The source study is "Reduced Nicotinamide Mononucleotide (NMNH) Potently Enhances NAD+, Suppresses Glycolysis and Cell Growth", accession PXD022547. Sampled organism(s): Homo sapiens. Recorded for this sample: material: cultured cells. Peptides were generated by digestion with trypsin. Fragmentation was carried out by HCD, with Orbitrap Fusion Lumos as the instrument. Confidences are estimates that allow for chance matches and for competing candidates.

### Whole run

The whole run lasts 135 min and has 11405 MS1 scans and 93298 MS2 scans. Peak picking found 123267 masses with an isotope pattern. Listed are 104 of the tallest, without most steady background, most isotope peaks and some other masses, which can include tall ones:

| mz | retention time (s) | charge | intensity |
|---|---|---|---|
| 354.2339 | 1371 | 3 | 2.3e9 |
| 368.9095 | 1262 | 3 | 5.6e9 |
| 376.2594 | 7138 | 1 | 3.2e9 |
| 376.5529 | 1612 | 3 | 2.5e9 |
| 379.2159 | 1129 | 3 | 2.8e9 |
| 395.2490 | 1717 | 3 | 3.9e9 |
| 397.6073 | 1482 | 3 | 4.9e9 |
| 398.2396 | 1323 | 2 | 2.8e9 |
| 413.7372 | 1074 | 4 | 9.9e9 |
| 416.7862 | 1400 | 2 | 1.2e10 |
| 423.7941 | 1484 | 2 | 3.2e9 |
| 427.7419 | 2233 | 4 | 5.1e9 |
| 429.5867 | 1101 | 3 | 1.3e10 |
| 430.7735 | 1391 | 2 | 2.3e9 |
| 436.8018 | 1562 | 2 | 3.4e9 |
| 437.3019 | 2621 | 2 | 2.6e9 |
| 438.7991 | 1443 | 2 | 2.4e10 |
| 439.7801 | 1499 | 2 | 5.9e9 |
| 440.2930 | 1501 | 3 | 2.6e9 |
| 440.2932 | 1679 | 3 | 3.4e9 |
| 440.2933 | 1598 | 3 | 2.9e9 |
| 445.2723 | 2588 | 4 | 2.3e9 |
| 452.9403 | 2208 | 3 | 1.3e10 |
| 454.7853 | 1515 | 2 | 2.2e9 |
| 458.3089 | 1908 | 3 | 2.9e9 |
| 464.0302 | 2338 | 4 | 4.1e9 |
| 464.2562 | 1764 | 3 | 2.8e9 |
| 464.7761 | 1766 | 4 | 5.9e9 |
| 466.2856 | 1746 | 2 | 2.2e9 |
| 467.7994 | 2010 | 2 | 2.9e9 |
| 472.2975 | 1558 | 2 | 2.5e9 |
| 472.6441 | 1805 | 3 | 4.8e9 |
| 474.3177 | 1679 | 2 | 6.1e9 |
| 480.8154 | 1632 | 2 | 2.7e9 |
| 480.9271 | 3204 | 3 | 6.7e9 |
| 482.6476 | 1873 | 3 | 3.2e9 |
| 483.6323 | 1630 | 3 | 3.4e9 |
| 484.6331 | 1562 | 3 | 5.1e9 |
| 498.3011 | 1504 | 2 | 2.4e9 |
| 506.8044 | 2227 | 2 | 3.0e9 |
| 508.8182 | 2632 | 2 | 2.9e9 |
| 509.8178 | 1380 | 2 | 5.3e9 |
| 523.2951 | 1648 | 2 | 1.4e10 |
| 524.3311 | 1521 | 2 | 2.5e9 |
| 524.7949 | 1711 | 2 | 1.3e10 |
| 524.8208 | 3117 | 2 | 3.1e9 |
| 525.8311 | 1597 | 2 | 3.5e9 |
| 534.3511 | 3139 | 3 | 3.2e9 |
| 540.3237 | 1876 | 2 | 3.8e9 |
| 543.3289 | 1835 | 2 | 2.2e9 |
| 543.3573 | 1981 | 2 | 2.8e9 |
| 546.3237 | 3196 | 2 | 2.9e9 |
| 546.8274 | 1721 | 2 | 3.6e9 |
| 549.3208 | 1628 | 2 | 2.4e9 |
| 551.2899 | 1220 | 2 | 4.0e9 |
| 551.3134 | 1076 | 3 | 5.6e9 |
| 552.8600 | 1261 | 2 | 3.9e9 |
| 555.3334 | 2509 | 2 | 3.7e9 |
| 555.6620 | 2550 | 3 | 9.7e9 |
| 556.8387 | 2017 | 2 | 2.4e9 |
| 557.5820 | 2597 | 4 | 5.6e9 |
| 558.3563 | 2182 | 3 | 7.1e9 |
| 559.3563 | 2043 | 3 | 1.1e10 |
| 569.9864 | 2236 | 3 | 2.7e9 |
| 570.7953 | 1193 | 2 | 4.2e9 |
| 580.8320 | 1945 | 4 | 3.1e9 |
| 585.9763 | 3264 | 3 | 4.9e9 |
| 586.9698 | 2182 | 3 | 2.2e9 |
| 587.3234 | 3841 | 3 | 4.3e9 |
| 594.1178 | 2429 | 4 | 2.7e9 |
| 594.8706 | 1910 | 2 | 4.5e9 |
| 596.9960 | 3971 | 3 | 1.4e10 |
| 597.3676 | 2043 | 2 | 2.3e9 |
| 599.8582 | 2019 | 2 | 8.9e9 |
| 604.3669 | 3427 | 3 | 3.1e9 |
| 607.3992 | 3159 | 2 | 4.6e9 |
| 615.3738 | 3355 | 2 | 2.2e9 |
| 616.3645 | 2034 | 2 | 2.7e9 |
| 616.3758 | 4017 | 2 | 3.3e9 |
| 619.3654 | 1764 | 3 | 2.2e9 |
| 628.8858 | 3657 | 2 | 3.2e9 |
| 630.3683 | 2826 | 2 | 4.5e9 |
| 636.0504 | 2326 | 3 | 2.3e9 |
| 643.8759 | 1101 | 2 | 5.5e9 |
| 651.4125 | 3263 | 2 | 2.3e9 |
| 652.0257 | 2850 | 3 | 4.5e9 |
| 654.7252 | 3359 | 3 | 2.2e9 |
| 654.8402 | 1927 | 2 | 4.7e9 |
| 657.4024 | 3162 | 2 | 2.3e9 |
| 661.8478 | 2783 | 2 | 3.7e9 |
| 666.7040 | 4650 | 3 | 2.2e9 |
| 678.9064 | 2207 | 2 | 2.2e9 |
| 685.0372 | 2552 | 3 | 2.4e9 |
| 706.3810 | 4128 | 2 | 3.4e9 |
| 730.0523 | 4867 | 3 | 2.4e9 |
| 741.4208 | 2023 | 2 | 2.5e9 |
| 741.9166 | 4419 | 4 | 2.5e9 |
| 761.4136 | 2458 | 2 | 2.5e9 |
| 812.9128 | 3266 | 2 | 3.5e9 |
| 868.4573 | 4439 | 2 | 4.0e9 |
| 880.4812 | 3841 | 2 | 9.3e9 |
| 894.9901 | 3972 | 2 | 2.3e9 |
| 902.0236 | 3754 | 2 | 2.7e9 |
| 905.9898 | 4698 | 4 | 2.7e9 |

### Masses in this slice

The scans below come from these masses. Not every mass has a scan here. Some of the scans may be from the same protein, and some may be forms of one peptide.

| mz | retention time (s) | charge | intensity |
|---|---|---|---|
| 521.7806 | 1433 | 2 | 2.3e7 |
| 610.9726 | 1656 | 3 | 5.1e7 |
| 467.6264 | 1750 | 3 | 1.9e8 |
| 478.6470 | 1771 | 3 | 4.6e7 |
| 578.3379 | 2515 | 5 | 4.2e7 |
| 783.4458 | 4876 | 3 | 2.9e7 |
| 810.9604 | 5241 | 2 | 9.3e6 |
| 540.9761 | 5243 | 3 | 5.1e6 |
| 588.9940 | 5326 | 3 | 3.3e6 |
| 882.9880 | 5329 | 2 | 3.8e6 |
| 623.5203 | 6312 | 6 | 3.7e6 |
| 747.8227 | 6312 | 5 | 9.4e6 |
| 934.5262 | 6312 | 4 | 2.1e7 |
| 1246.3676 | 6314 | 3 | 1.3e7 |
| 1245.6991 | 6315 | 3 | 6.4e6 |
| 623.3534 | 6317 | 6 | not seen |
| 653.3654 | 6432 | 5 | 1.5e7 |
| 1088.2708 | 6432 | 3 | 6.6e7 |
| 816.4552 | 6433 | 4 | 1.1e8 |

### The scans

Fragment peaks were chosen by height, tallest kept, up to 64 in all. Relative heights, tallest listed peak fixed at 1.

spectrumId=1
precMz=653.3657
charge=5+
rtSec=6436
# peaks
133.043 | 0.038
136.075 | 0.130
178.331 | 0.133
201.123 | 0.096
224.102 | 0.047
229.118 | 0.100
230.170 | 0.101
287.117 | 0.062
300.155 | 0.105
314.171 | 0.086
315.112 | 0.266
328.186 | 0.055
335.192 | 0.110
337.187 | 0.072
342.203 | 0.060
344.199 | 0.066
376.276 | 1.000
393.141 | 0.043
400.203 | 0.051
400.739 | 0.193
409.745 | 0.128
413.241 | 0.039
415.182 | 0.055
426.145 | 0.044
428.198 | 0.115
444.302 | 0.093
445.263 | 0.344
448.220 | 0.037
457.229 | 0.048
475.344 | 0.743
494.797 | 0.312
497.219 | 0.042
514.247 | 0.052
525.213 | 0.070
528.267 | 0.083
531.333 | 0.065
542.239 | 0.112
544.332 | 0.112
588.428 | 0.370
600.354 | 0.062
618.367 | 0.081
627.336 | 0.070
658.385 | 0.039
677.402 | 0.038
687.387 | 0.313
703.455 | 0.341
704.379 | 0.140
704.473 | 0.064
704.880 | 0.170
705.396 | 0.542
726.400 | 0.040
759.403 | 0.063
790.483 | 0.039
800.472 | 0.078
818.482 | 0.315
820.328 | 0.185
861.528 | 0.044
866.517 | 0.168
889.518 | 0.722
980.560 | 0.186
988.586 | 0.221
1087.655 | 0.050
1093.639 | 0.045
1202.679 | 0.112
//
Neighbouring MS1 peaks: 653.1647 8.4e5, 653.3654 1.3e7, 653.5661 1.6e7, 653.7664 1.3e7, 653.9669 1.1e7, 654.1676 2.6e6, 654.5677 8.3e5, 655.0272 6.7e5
Fragment assignments: 376.28 is y1 +K(tmt) | 475.34 is y2 +V | 588.43 is y3 +L | 703.46 is y4 +D | 866.52 is y5 +Y | 980.56 is y6 +N | 1093.64 is y7 +I | 627.34 is y8++ +C(cam) | 704.38 is y10++ +PG | 444.30 is b2 +(tmt)-TI | 531.33 is b3 +S | 618.37 is b4 +S | 705.40 is b5 +S | 818.48 is b6 +L | 889.52 is b7 +A | 988.59 is b8 +V | 1087.66 is b9 +V | 1202.68 is b10 +D | 759.40 is y11-H2O++ | 600.35 is b4-H2O | 687.39 is b5-H2O | 800.47 is b6-H2O | 677.40 is a5 | 790.48 is a6 | 861.53 is a7 | 201.12 is internal IS | 229.12 is internal DL | 300.16 is internal IDA | 314.17 is internal VVD | 315.11 is internal PGC(cam) | 328.19 is internal VDL | 342.20 is internal DLI | 393.14 is internal NYD | 413.24 is internal LIDA | 428.20 is internal PGC(cam)I | 457.23 is internal DLID | 542.24 is internal PGC(cam)IN | 133.04 is imm. C(cam) | 136.08 is imm. Y | 230.17 is intact tag | 704.88 is y10++ 13C
What it could be:
  (tmt)-TISSSLAVVDLIDAIQPGC(cam)INYDLVK(tmt), almost certain, 99%

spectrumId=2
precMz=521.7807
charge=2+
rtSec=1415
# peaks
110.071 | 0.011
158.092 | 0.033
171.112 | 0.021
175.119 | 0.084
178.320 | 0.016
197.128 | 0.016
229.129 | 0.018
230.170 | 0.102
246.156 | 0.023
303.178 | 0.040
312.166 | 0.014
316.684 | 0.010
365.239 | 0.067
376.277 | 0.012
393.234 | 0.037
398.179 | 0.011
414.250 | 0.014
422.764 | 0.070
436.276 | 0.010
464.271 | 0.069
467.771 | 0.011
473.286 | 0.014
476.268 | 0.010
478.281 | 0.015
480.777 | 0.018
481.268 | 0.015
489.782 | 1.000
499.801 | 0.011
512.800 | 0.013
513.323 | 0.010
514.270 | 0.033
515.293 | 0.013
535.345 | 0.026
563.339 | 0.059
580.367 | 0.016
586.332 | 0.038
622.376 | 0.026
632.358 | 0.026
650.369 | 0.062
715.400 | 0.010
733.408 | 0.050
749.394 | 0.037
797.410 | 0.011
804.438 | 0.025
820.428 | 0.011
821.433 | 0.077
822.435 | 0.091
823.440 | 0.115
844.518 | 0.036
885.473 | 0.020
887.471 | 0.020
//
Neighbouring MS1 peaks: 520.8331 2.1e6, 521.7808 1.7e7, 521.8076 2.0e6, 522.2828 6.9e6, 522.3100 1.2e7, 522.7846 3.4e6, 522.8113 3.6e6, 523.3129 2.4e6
Fragment assignments: 175.12 is y1 +R | 246.16 is y2 +A | 393.23 is b1 +(tmt)-Y | 464.27 is b2 +A | 563.34 is b3 +V | 650.37 is b4 +S | 797.41 is b5 +M(ox) | 158.09 is y1-NH3 | 229.13 is y2-NH3 | 515.29 is y5-CH4SO | 586.33 is y6-CH4SO | 632.36 is b4-H2O | 733.41 is b5-CH4SO | 365.24 is a1 | 436.28 is a2 | 535.35 is a3 | 622.38 is a4 | 489.78 is prec-CH4SO++ | 230.17 is intact tag
What it could be:
  (tmt)-YAVSM(ox)AR, almost certain, 99%

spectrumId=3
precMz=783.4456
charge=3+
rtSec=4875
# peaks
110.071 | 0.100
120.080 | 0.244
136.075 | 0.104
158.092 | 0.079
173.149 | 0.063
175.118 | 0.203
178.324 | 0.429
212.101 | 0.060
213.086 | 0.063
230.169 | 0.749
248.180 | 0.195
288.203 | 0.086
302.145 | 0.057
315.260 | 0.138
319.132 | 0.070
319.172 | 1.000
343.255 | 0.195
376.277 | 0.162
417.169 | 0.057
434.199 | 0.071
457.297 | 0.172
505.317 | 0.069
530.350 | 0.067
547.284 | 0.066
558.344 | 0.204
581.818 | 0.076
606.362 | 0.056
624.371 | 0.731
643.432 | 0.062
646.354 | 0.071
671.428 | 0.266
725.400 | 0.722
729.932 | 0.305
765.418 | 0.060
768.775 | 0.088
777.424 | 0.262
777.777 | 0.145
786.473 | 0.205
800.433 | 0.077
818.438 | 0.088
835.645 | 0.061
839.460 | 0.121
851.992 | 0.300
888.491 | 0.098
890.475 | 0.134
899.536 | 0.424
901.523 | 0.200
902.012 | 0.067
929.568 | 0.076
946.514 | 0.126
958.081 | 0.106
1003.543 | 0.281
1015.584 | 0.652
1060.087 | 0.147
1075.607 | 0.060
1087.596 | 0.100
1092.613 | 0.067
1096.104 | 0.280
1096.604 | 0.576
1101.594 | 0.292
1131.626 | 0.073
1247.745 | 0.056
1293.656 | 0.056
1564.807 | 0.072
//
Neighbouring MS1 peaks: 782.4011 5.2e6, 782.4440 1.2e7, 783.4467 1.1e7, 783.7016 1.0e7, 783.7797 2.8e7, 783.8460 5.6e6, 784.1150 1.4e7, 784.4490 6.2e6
Fragment assignments: 175.12 is y1 +R | 319.17 is y3 +SG | 434.20 is y4 +D | 547.28 is y5 +L | 646.35 is y6 +V | 890.48 is y8 +IM | 1247.75 is y9 +K(tmt) | 624.37 is y9++ | 725.40 is y11++ +SD | 1564.81 is y12 +D | 839.46 is y13++ +I | 946.51 is y15++ +TI | 1003.54 is y16++ +N | 343.26 is b1 +(tmt)-L | 457.30 is b2 +N | 558.34 is b3 +T | 671.43 is b4 +I | 899.54 is b6 +ID | 1101.59 is b8 +SD | 729.93 is b9++ +K(tmt) | 786.47 is b10++ +I | 851.99 is b11++ +M | 901.52 is b12++ +V | 1015.58 is b14++ +LD | 158.09 is y1-NH3 | 302.15 is y3-NH3 | 417.17 is y4-NH3 | 315.26 is a1 | 530.35 is a3 | 643.43 is a4 | 777.78 is prec-NH3+++ | 230.17 is intact tag
What it could be:
  (tmt)-LNTIIDSDK(tmt)IMVLDSGR, almost certain, 99%

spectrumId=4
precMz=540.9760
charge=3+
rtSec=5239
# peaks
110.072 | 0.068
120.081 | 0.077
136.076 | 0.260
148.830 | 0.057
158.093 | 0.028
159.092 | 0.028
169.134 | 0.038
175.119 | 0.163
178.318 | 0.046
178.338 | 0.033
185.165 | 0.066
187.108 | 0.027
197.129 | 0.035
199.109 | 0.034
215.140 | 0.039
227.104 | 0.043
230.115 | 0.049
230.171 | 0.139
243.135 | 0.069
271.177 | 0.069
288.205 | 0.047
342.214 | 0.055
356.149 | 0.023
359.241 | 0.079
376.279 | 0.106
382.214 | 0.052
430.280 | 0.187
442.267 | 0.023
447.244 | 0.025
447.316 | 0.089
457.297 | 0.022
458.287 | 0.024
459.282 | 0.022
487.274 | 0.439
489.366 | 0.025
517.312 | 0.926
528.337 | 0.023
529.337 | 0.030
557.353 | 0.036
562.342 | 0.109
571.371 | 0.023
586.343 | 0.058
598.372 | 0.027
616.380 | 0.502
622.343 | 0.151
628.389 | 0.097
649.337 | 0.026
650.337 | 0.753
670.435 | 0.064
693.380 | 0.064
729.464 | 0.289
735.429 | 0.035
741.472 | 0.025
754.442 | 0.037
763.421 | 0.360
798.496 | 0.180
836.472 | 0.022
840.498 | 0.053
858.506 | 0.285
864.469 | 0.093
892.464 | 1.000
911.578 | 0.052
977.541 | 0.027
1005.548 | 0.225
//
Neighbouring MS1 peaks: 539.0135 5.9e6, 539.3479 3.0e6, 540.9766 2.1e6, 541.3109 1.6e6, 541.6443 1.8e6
Fragment assignments: 175.12 is y1 +R | 288.21 is y2 +L | 359.24 is y3 +A | 430.28 is y4 +A | 517.31 is y5 +S | 616.38 is y6 +V | 729.46 is y7 +L | 858.51 is y8 +E | 487.27 is b2 +(tmt)-EQ | 650.34 is b3 +Y | 763.42 is b4 +L | 892.46 is b5 +E | 1005.55 is b6 +L | 158.09 is y1-NH3 | 271.18 is y2-NH3 | 342.21 is y3-NH3 | 598.37 is y6-H2O | 840.50 is y8-H2O | 459.28 is a2 | 622.34 is a3 | 735.43 is a4 | 864.47 is a5 | 187.11 is internal VS | 215.14 is internal LE-CO | 230.12 is internal SAA | 243.14 is internal LE | 136.08 is imm. Y | 230.17 is intact tag
What it could be:
  (tmt)-EQYLELVSAALR, almost certain, 99%

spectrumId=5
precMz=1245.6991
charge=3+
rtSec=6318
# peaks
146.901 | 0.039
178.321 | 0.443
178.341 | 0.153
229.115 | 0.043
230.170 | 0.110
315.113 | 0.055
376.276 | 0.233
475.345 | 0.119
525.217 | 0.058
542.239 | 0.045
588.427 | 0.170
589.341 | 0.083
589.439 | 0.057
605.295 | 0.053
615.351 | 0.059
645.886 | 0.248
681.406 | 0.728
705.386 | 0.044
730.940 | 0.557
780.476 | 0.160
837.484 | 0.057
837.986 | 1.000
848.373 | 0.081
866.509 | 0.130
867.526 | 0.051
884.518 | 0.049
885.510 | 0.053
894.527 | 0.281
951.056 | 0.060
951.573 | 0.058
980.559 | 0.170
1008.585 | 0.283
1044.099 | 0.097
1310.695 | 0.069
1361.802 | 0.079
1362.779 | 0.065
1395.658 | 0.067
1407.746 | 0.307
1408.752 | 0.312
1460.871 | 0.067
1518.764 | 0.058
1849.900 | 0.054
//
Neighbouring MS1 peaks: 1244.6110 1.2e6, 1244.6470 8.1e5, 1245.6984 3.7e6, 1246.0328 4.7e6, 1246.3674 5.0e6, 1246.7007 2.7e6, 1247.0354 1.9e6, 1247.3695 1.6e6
Compared with scan 1, this peptide measures about 472.28 Da heavier. Recurring here: scan 1's y1, y2, y3, y5 and y6. Moved by the same mass: that scan's b7 to 1361.80 (b9 here), b8 to 1460.87 (b10 here).
Fragment assignments: 376.28 is y1 +K(tmt) | 475.35 is y2 +V | 588.43 is y3 +L | 866.51 is y5 +YD | 980.56 is y6 +N | 1310.70 is y9 +GC(cam)I | 1407.75 is y10 +P | 589.34 is b7++ | 645.89 is b8++ +L | 1361.80 is b9 +A | 681.41 is b9++ | 1460.87 is b10 +V | 730.94 is b10++ | 780.48 is b11++ +V | 837.99 is b12++ +D | 894.53 is b13++ +L | 1008.59 is b15++ +ID | 1044.10 is b16++ +A | 315.11 is internal PGC(cam) | 542.24 is internal PGC(cam)IN | 230.17 is intact tag | 1408.75 is y10 13C
What it could be:
  (tmt)-DK(tmt)TISSSLAVVDLIDAIQPGC(cam)INYDLVK(tmt), almost certain, 99%

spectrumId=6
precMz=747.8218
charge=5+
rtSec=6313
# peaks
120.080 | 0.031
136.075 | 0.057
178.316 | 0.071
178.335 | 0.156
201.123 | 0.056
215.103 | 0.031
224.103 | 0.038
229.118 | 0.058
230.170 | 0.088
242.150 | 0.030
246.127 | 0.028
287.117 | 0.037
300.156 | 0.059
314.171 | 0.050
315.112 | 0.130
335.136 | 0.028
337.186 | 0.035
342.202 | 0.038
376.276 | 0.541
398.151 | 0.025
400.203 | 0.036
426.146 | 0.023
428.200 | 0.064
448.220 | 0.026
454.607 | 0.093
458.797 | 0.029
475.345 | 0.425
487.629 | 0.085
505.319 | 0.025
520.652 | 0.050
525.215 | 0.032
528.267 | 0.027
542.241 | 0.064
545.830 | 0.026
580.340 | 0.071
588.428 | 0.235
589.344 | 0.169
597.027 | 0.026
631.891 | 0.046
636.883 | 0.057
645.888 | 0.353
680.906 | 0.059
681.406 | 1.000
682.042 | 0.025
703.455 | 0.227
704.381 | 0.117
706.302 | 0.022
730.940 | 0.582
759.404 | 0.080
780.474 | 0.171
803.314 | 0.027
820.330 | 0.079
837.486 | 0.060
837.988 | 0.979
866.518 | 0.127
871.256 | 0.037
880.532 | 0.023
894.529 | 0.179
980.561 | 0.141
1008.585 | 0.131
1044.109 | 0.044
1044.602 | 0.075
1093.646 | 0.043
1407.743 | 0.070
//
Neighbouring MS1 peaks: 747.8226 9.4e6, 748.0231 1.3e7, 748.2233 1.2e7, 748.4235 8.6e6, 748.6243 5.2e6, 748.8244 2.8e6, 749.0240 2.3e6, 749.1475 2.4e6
The same neutral mass as scan 5, in a different charge state and at about the same time. Shared peaks include scan 5's b15++, b16++, y1, y2, y3, y5, y6 and y10.
Fragment assignments: 376.28 is y1 +K(tmt) | 475.35 is y2 +V | 588.43 is y3 +L | 703.46 is y4 +D | 866.52 is y5 +Y | 980.56 is y6 +N | 1093.65 is y7 +I | 1407.74 is y10 +PGC(cam) | 704.38 is y10++ | 458.80 is b4++ | 545.83 is b6++ +SS | 589.34 is b7++ +S | 645.89 is b8++ +L | 681.41 is b9++ +A | 730.94 is b10++ +V | 780.47 is b11++ +V | 837.99 is b12++ +D | 894.53 is b13++ +L | 1008.59 is b15++ +ID | 1044.11 is b16++ +A | 759.40 is y11-H2O++ | 580.34 is b7-H2O++ | 636.88 is b8-H2O++ | 201.12 is internal IS | 215.10 is internal VD | 229.12 is internal DL | 242.15 is internal IQ | 300.16 is internal IDA | 314.17 is internal VVD | 315.11 is internal PGC(cam) | 342.20 is internal DLI | 542.24 is internal PGC(cam)IN | 136.08 is imm. Y | 230.17 is intact tag | 1044.60 is b16++ 13C
What it could be:
  (tmt)-DK(tmt)TISSSLAVVDLIDAIQPGC(cam)INYDLVK(tmt), almost certain, 99%

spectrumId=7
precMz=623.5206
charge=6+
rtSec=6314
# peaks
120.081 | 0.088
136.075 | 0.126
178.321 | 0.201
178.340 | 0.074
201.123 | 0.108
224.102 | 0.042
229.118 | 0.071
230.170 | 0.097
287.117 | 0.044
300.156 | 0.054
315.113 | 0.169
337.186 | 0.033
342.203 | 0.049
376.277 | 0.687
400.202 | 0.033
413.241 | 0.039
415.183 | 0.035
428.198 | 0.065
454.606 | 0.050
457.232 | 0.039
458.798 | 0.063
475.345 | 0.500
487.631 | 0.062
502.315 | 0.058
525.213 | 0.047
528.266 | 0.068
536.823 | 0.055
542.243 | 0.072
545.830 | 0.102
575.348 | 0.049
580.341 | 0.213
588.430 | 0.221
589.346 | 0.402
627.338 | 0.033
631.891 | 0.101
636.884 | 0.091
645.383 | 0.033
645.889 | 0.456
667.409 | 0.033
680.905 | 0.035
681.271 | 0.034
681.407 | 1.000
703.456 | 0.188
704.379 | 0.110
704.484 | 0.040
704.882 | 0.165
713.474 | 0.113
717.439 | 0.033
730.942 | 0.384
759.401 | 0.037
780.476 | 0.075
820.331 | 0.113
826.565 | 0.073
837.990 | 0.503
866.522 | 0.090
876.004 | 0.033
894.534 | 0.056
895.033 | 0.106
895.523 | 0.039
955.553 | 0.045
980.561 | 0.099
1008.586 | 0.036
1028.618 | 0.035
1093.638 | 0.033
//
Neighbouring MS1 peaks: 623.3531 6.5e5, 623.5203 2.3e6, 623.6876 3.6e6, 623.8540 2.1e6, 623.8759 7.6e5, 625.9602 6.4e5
Fragment assignments: 376.28 is y1 +K(tmt) | 475.35 is y2 +V | 588.43 is y3 +L | 703.46 is y4 +D | 866.52 is y5 +Y | 980.56 is y6 +N | 1093.64 is y7 +I | 627.34 is y8++ +C(cam) | 704.38 is y10++ +PG | 458.80 is b4++ | 502.32 is b5++ +S | 545.83 is b6++ +S | 589.35 is b7++ +S | 645.89 is b8++ +L | 681.41 is b9++ +A | 730.94 is b10++ +V | 780.48 is b11++ +V | 837.99 is b12++ +D | 894.53 is b13++ +L | 1008.59 is b15++ +ID | 759.40 is y11-H2O++ | 536.82 is b6-H2O++ | 580.34 is b7-H2O++ | 636.88 is b8-H2O++ | 201.12 is internal IS | 229.12 is internal DL | 300.16 is internal IDA | 315.11 is internal PGC(cam) | 342.20 is internal DLI | 413.24 is internal LIDA | 428.20 is internal PGC(cam)I | 457.23 is internal DLID | 542.24 is internal PGC(cam)IN | 136.08 is imm. Y | 230.17 is intact tag | 704.88 is y10++ 13C | 895.03 is b13++ 13C
What it could be:
  (tmt)-DK(tmt)TISSSLAVVDLIDAIQPGC(cam)INYDLVK(tmt) via the M+1 peak, almost certain, 99%

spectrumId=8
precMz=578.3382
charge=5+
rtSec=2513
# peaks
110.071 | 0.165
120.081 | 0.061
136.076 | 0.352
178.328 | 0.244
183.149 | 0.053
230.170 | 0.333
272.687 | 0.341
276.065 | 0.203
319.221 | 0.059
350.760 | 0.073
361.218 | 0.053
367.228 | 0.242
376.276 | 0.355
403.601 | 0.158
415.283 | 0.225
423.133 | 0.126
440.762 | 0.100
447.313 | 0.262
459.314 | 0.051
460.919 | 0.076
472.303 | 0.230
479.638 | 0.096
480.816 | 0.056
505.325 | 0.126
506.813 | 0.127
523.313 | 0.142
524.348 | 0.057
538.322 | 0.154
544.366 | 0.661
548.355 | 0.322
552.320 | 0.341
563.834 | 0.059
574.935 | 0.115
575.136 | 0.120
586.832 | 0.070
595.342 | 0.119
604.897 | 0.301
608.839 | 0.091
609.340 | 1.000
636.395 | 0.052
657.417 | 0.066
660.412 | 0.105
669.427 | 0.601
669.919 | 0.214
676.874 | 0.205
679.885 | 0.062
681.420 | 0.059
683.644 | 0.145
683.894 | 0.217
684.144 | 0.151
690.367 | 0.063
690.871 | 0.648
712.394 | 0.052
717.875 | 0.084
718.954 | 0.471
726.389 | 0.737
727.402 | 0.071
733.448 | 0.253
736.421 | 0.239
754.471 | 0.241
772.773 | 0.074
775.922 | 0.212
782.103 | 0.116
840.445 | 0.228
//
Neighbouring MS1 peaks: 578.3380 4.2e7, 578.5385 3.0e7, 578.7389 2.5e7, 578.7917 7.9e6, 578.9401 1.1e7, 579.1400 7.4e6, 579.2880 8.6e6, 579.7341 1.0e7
Fragment assignments: 376.28 is y1 +K(tmt) | 447.31 is y2 +A | 544.37 is y3 +P | 272.69 is y3++ | 681.42 is y4 +H | 548.36 is y6++ +GK(tmt) | 604.90 is y7++ +L | 403.60 is y7+++ | 718.95 is y9++ +VE | 479.64 is y9+++ | 754.47 is y10++ +A | 350.76 is b2++ +(tmt)-K(tmt)L | 415.28 is b3++ +E | 472.30 is b4++ +N | 552.32 is b5++ +C(cam) | 609.34 is b6++ +N | 690.87 is b7++ +Y | 726.39 is b8++ +A | 775.92 is b9++ +V | 840.45 is b10++ +E | 736.42 is b13+++ +LGK(tmt) | 782.10 is b14+++ +H | 660.41 is y8-H2O++ | 717.88 is b8-NH3++ | 574.94 is prec-NH3^5 | 657.42 is internal ELGK(tmt) | 110.07 is imm. H | 136.08 is imm. Y | 230.17 is intact tag | 575.14 is prec-NH3^5 13C
What it could be:
  (tmt)-K(tmt)LENC(cam)NYAVELGK(tmt)HPAK(tmt), almost certain, 99%

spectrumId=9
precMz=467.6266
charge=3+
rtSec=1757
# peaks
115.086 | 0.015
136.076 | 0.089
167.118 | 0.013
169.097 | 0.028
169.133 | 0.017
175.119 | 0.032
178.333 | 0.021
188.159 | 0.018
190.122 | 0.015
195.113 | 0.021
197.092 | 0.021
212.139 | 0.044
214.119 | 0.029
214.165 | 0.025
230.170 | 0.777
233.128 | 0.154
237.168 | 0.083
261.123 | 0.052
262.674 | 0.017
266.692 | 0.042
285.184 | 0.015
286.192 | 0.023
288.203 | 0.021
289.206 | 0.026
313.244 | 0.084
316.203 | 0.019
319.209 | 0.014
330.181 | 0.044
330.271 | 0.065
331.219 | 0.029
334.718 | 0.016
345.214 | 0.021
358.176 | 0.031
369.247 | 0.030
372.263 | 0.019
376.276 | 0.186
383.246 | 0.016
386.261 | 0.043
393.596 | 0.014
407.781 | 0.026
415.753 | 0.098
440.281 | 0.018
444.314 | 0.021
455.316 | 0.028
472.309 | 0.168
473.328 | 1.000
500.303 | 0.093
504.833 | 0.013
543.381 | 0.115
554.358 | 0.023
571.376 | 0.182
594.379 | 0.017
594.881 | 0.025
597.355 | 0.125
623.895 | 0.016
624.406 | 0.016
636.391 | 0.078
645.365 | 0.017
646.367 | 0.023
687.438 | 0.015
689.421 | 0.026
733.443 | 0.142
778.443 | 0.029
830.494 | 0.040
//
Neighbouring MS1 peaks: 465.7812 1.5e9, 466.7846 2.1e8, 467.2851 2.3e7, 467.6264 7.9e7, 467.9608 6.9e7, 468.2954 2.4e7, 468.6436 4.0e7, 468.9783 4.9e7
Fragment assignments: 376.28 is y1 +K(tmt) | 473.33 is y2 +P | 237.17 is y2++ | 636.39 is y3 +Y | 733.44 is y4 +P | 830.49 is y5 +P | 415.75 is y5++ | 594.38 is y6++ +K(tmt) | 214.12 is b2 +VN | 571.38 is b3 +K(tmt) | 286.19 is b3++ | 334.72 is b4++ +P | 383.25 is b5++ +P | 455.32 is y2-H2O | 197.09 is b2-NH3 | 543.38 is a3 | 167.12 is internal PP-CO | 195.11 is internal PP | 233.13 is internal PY-CO | 261.12 is internal PY | 358.18 is internal PPY | 444.31 is internal NK(tmt)-CO | 472.31 is internal NK(tmt) | 136.08 is imm. Y | 230.17 is intact tag | 594.88 is y6++ 13C
What it could be:
  VNK(tmt)PPYPK(tmt), almost certain, 99%

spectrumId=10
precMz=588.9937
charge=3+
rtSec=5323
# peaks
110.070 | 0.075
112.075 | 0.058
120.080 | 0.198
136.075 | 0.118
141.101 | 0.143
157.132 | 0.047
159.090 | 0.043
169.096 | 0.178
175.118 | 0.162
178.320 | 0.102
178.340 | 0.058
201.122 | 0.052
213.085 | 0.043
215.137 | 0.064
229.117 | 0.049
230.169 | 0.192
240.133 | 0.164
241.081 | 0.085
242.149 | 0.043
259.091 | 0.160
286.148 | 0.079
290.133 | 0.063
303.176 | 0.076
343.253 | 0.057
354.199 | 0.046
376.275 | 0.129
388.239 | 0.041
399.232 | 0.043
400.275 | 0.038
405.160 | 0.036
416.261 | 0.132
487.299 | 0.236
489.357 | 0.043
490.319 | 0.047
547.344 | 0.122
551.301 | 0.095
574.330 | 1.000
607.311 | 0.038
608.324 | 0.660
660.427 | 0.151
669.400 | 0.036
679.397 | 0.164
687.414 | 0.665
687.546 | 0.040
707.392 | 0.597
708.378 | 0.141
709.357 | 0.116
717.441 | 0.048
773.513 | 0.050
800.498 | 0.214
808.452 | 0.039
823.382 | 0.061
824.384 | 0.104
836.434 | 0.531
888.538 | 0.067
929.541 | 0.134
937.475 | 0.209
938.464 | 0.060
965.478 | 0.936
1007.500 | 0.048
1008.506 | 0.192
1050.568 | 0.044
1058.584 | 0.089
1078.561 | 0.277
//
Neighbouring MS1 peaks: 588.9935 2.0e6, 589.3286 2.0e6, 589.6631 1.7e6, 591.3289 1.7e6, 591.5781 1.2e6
Fragment assignments: 175.12 is y1 +R | 303.18 is y2 +Q | 416.26 is y3 +L | 487.30 is y4 +A | 574.33 is y5 +S | 687.41 is y6 +I | 800.50 is y7 +L | 929.54 is y8 +E | 1058.58 is y9 +E | 388.24 is b2 +(tmt)-TG | 551.30 is b3 +Y | 608.32 is b4 +G | 707.39 is b5 +V | 836.43 is b6 +E | 965.48 is b7 +E | 1078.56 is b8 +L | 286.15 is y2-NH3 | 399.23 is y3-NH3 | 669.40 is y6-H2O | 679.40 is a5 | 937.48 is a7 | 1050.57 is a8 | 201.12 is internal IS | 229.12 is internal VE | 241.08 is internal EE-H2O | 242.15 is internal LQ | 259.09 is internal EE | 136.08 is imm. Y | 230.17 is intact tag
What it could be:
  (tmt)-TGYGVEELISALQR, almost certain, 99%

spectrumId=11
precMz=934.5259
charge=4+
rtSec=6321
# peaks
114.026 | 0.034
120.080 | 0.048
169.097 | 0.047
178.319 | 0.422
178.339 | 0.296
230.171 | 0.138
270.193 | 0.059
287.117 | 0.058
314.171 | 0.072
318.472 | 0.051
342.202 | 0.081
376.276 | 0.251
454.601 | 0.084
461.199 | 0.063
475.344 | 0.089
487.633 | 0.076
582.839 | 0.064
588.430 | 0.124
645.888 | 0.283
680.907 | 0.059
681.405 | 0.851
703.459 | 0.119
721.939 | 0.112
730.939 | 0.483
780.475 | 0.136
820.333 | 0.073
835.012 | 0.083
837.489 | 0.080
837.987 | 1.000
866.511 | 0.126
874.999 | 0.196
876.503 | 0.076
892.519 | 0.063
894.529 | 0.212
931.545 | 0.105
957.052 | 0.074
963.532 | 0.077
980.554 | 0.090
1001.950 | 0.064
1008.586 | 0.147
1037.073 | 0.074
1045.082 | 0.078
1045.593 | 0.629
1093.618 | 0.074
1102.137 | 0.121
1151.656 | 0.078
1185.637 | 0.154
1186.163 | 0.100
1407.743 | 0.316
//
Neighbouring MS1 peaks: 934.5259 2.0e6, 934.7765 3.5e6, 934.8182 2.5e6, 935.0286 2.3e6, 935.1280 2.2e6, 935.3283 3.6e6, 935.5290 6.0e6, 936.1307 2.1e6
The same neutral mass as scan 5, at another charge and at about the same time. Shared peaks include scan 5's b13++, b15++, y1, y2, y3, y5, y6 and y10.
Fragment assignments: 376.28 is y1 +K(tmt) | 475.34 is y2 +V | 588.43 is y3 +L | 703.46 is y4 +D | 866.51 is y5 +Y | 980.55 is y6 +N | 1407.74 is y10 | 645.89 is b8++ | 681.41 is b9++ +A | 730.94 is b10++ +V | 780.48 is b11++ +V | 837.99 is b12++ +D | 894.53 is b13++ +L | 1008.59 is b15++ +ID | 963.53 is y6-NH3 | 721.94 is b10-H2O++ | 314.17 is internal VVD | 342.20 is internal DLI | 230.17 is intact tag
What it could be:
  (tmt)-DK(tmt)TISSSLAVVDLIDAIQPGC(cam)INYDLVK(tmt), almost certain, 99%

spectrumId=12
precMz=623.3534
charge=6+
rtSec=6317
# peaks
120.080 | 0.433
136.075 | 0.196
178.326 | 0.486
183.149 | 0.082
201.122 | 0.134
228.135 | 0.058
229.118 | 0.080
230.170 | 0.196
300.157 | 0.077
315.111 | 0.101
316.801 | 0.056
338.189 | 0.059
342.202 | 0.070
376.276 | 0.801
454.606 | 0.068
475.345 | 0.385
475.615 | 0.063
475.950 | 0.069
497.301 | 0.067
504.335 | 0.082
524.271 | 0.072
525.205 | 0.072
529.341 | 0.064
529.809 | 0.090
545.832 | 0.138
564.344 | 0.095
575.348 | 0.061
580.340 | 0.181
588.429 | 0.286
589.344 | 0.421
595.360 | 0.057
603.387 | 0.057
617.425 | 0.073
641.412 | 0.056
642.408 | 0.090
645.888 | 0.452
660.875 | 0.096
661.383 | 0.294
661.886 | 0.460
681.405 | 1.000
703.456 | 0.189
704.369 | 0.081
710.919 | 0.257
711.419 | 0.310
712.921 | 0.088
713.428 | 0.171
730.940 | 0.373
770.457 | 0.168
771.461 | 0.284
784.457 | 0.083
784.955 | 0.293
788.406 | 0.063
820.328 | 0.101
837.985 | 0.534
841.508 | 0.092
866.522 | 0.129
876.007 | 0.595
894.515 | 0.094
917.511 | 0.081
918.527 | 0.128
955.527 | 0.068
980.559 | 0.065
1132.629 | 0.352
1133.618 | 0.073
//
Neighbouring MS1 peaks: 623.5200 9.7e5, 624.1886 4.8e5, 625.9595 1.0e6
Same neutral mass as scan 5, at another charge and at about the same time. Recurring here: scan 5's b9++, b10++, b12++, y1, y2, y3, y5 and y6.
Fragment assignments: 376.28 is y1 +K(tmt) | 475.35 is y2 +V | 588.43 is y3 +L | 703.46 is y4 +D | 866.52 is y5 +Y | 980.56 is y6 +N | 545.83 is b6++ | 589.34 is b7++ +S | 645.89 is b8++ +L | 681.41 is b9++ +A | 730.94 is b10++ +V | 837.99 is b12++ +VD | 580.34 is b7-H2O++ | 771.46 is b11-H2O++ | 201.12 is internal IS | 228.14 is internal IN | 229.12 is internal DL | 300.16 is internal IDA | 315.11 is internal PGC(cam) | 342.20 is internal DLI | 136.08 is imm. Y | 230.17 is intact tag
What it could be:
  (tmt)-DK(tmt)TISSSLAVVDLIDAIQPGC(cam)INYDLVK(tmt), almost certain, 99%

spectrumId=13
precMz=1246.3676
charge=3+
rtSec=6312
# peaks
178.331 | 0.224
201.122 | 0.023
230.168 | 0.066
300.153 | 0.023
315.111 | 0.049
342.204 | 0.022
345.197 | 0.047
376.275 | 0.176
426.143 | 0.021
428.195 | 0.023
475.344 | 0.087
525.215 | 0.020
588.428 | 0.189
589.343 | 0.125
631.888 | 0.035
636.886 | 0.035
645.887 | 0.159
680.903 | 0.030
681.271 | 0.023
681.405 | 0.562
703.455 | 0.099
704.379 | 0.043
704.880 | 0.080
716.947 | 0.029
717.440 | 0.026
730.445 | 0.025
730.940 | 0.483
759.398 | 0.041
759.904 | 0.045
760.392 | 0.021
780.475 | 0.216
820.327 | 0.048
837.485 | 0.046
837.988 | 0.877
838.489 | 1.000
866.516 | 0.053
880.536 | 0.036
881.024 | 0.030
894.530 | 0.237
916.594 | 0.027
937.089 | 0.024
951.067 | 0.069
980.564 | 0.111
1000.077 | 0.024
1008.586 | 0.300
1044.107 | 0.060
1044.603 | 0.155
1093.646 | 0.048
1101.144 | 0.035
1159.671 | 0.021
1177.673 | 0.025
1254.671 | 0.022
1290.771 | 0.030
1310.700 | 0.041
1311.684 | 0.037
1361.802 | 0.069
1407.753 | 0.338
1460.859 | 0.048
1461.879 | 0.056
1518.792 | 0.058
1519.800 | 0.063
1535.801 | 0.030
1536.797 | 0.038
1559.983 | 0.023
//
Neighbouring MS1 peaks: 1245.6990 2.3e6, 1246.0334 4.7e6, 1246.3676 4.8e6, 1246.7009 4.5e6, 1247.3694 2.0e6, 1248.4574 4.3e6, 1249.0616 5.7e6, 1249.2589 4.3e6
Fragment assignments: 376.28 is y1 +K(tmt) | 475.34 is y2 +V | 588.43 is y3 +L | 703.46 is y4 +D | 866.52 is y5 +Y | 980.56 is y6 +N | 1093.65 is y7 +I | 1310.70 is y9 +GC(cam) | 1407.75 is y10 +P | 704.38 is y10++ | 1535.80 is y11 +Q | 345.20 is b1 +(tmt)-D | 916.59 is b4 +K(tmt)TI | 1177.67 is b7 +SSS | 589.34 is b7++ | 1290.77 is b8 +L | 645.89 is b8++ | 1361.80 is b9 +A | 681.41 is b9++ | 1460.86 is b10 +V | 730.94 is b10++ | 780.48 is b11++ +V | 837.99 is b12++ +D | 894.53 is b13++ +L | 951.07 is b14++ +I | 1008.59 is b15++ +D | 1044.11 is b16++ +A | 1518.79 is y11-NH3 | 759.40 is y11-H2O++ | 1159.67 is b7-H2O | 636.89 is b8-H2O++ | 1000.08 is b15-NH3++ | 201.12 is internal IS | 300.15 is internal IDA | 315.11 is internal PGC(cam) | 342.20 is internal DLI | 428.20 is internal PGC(cam)I | 230.17 is intact tag | 704.88 is y10++ 13C | 759.90 is y11-H2O++ 13C | 838.49 is b12++ 13C | 1044.60 is b16++ 13C | 1519.80 is y11-NH3 13C | 1536.80 is y11 13C
What it could be:
  (tmt)-DK(tmt)TISSSLAVVDLIDAIQPGC(cam)INYDLVK(tmt) via the M+2 peak, almost certain, 99%

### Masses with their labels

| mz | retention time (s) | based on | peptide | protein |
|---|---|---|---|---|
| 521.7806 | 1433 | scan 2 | (tmt)-YAVSM(ox)AR | PLS3 |
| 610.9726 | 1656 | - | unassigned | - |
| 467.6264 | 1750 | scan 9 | VNK(tmt)PPYPK(tmt) | PLS3 (or a close relative) |
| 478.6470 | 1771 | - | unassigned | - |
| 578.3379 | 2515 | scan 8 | (tmt)-K(tmt)LENC(cam)NYAVELGK(tmt)HPAK(tmt) | PLS3 |
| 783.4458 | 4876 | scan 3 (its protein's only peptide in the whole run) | (tmt)-LNTIIDSDK(tmt)IMVLDSGR | ABCC4 (rests on one peptide) |
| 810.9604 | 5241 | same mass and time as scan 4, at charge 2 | (tmt)-EQYLELVSAALR | NOA1 |
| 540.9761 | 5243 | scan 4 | (tmt)-EQYLELVSAALR | NOA1 |
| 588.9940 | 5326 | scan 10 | (tmt)-TGYGVEELISALQR | NOA1 |
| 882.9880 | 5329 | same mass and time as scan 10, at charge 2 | (tmt)-TGYGVEELISALQR | NOA1 |
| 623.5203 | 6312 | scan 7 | (tmt)-DK(tmt)TISSSLAVVDLIDAIQPGC(cam)INYDLVK(tmt) via the M+1 peak | PLS3 |
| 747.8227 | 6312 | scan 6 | (tmt)-DK(tmt)TISSSLAVVDLIDAIQPGC(cam)INYDLVK(tmt) | PLS3 |
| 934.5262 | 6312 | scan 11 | (tmt)-DK(tmt)TISSSLAVVDLIDAIQPGC(cam)INYDLVK(tmt) | PLS3 |
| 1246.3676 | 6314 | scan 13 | (tmt)-DK(tmt)TISSSLAVVDLIDAIQPGC(cam)INYDLVK(tmt) via the M+2 peak | PLS3 |
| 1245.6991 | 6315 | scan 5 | (tmt)-DK(tmt)TISSSLAVVDLIDAIQPGC(cam)INYDLVK(tmt) | PLS3 |
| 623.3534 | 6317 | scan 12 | (tmt)-DK(tmt)TISSSLAVVDLIDAIQPGC(cam)INYDLVK(tmt) | PLS3 |
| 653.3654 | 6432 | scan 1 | (tmt)-TISSSLAVVDLIDAIQPGC(cam)INYDLVK(tmt) | PLS3 |
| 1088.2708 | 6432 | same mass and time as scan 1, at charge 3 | (tmt)-TISSSLAVVDLIDAIQPGC(cam)INYDLVK(tmt) | PLS3 |
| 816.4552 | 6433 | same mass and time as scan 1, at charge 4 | (tmt)-TISSSLAVVDLIDAIQPGC(cam)INYDLVK(tmt) | PLS3 |

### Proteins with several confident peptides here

- Scans 1, 2, 5, 6, 7, 8, 9, 11, 12 and 13: 5 peptides of Plastin-3 (PLS3, P13797). These scans cover residues 445-452, 459-475, 546-573 and 588-594 of its 630 residues. 1 of the peptides could also come from a close relative.
- Scans 4 and 10: 2 peptides of Nitric oxide-associated protein 1 (NOA1, Q8NC60). These scans cover residues 199-210 and 320-333 of its 698 residues.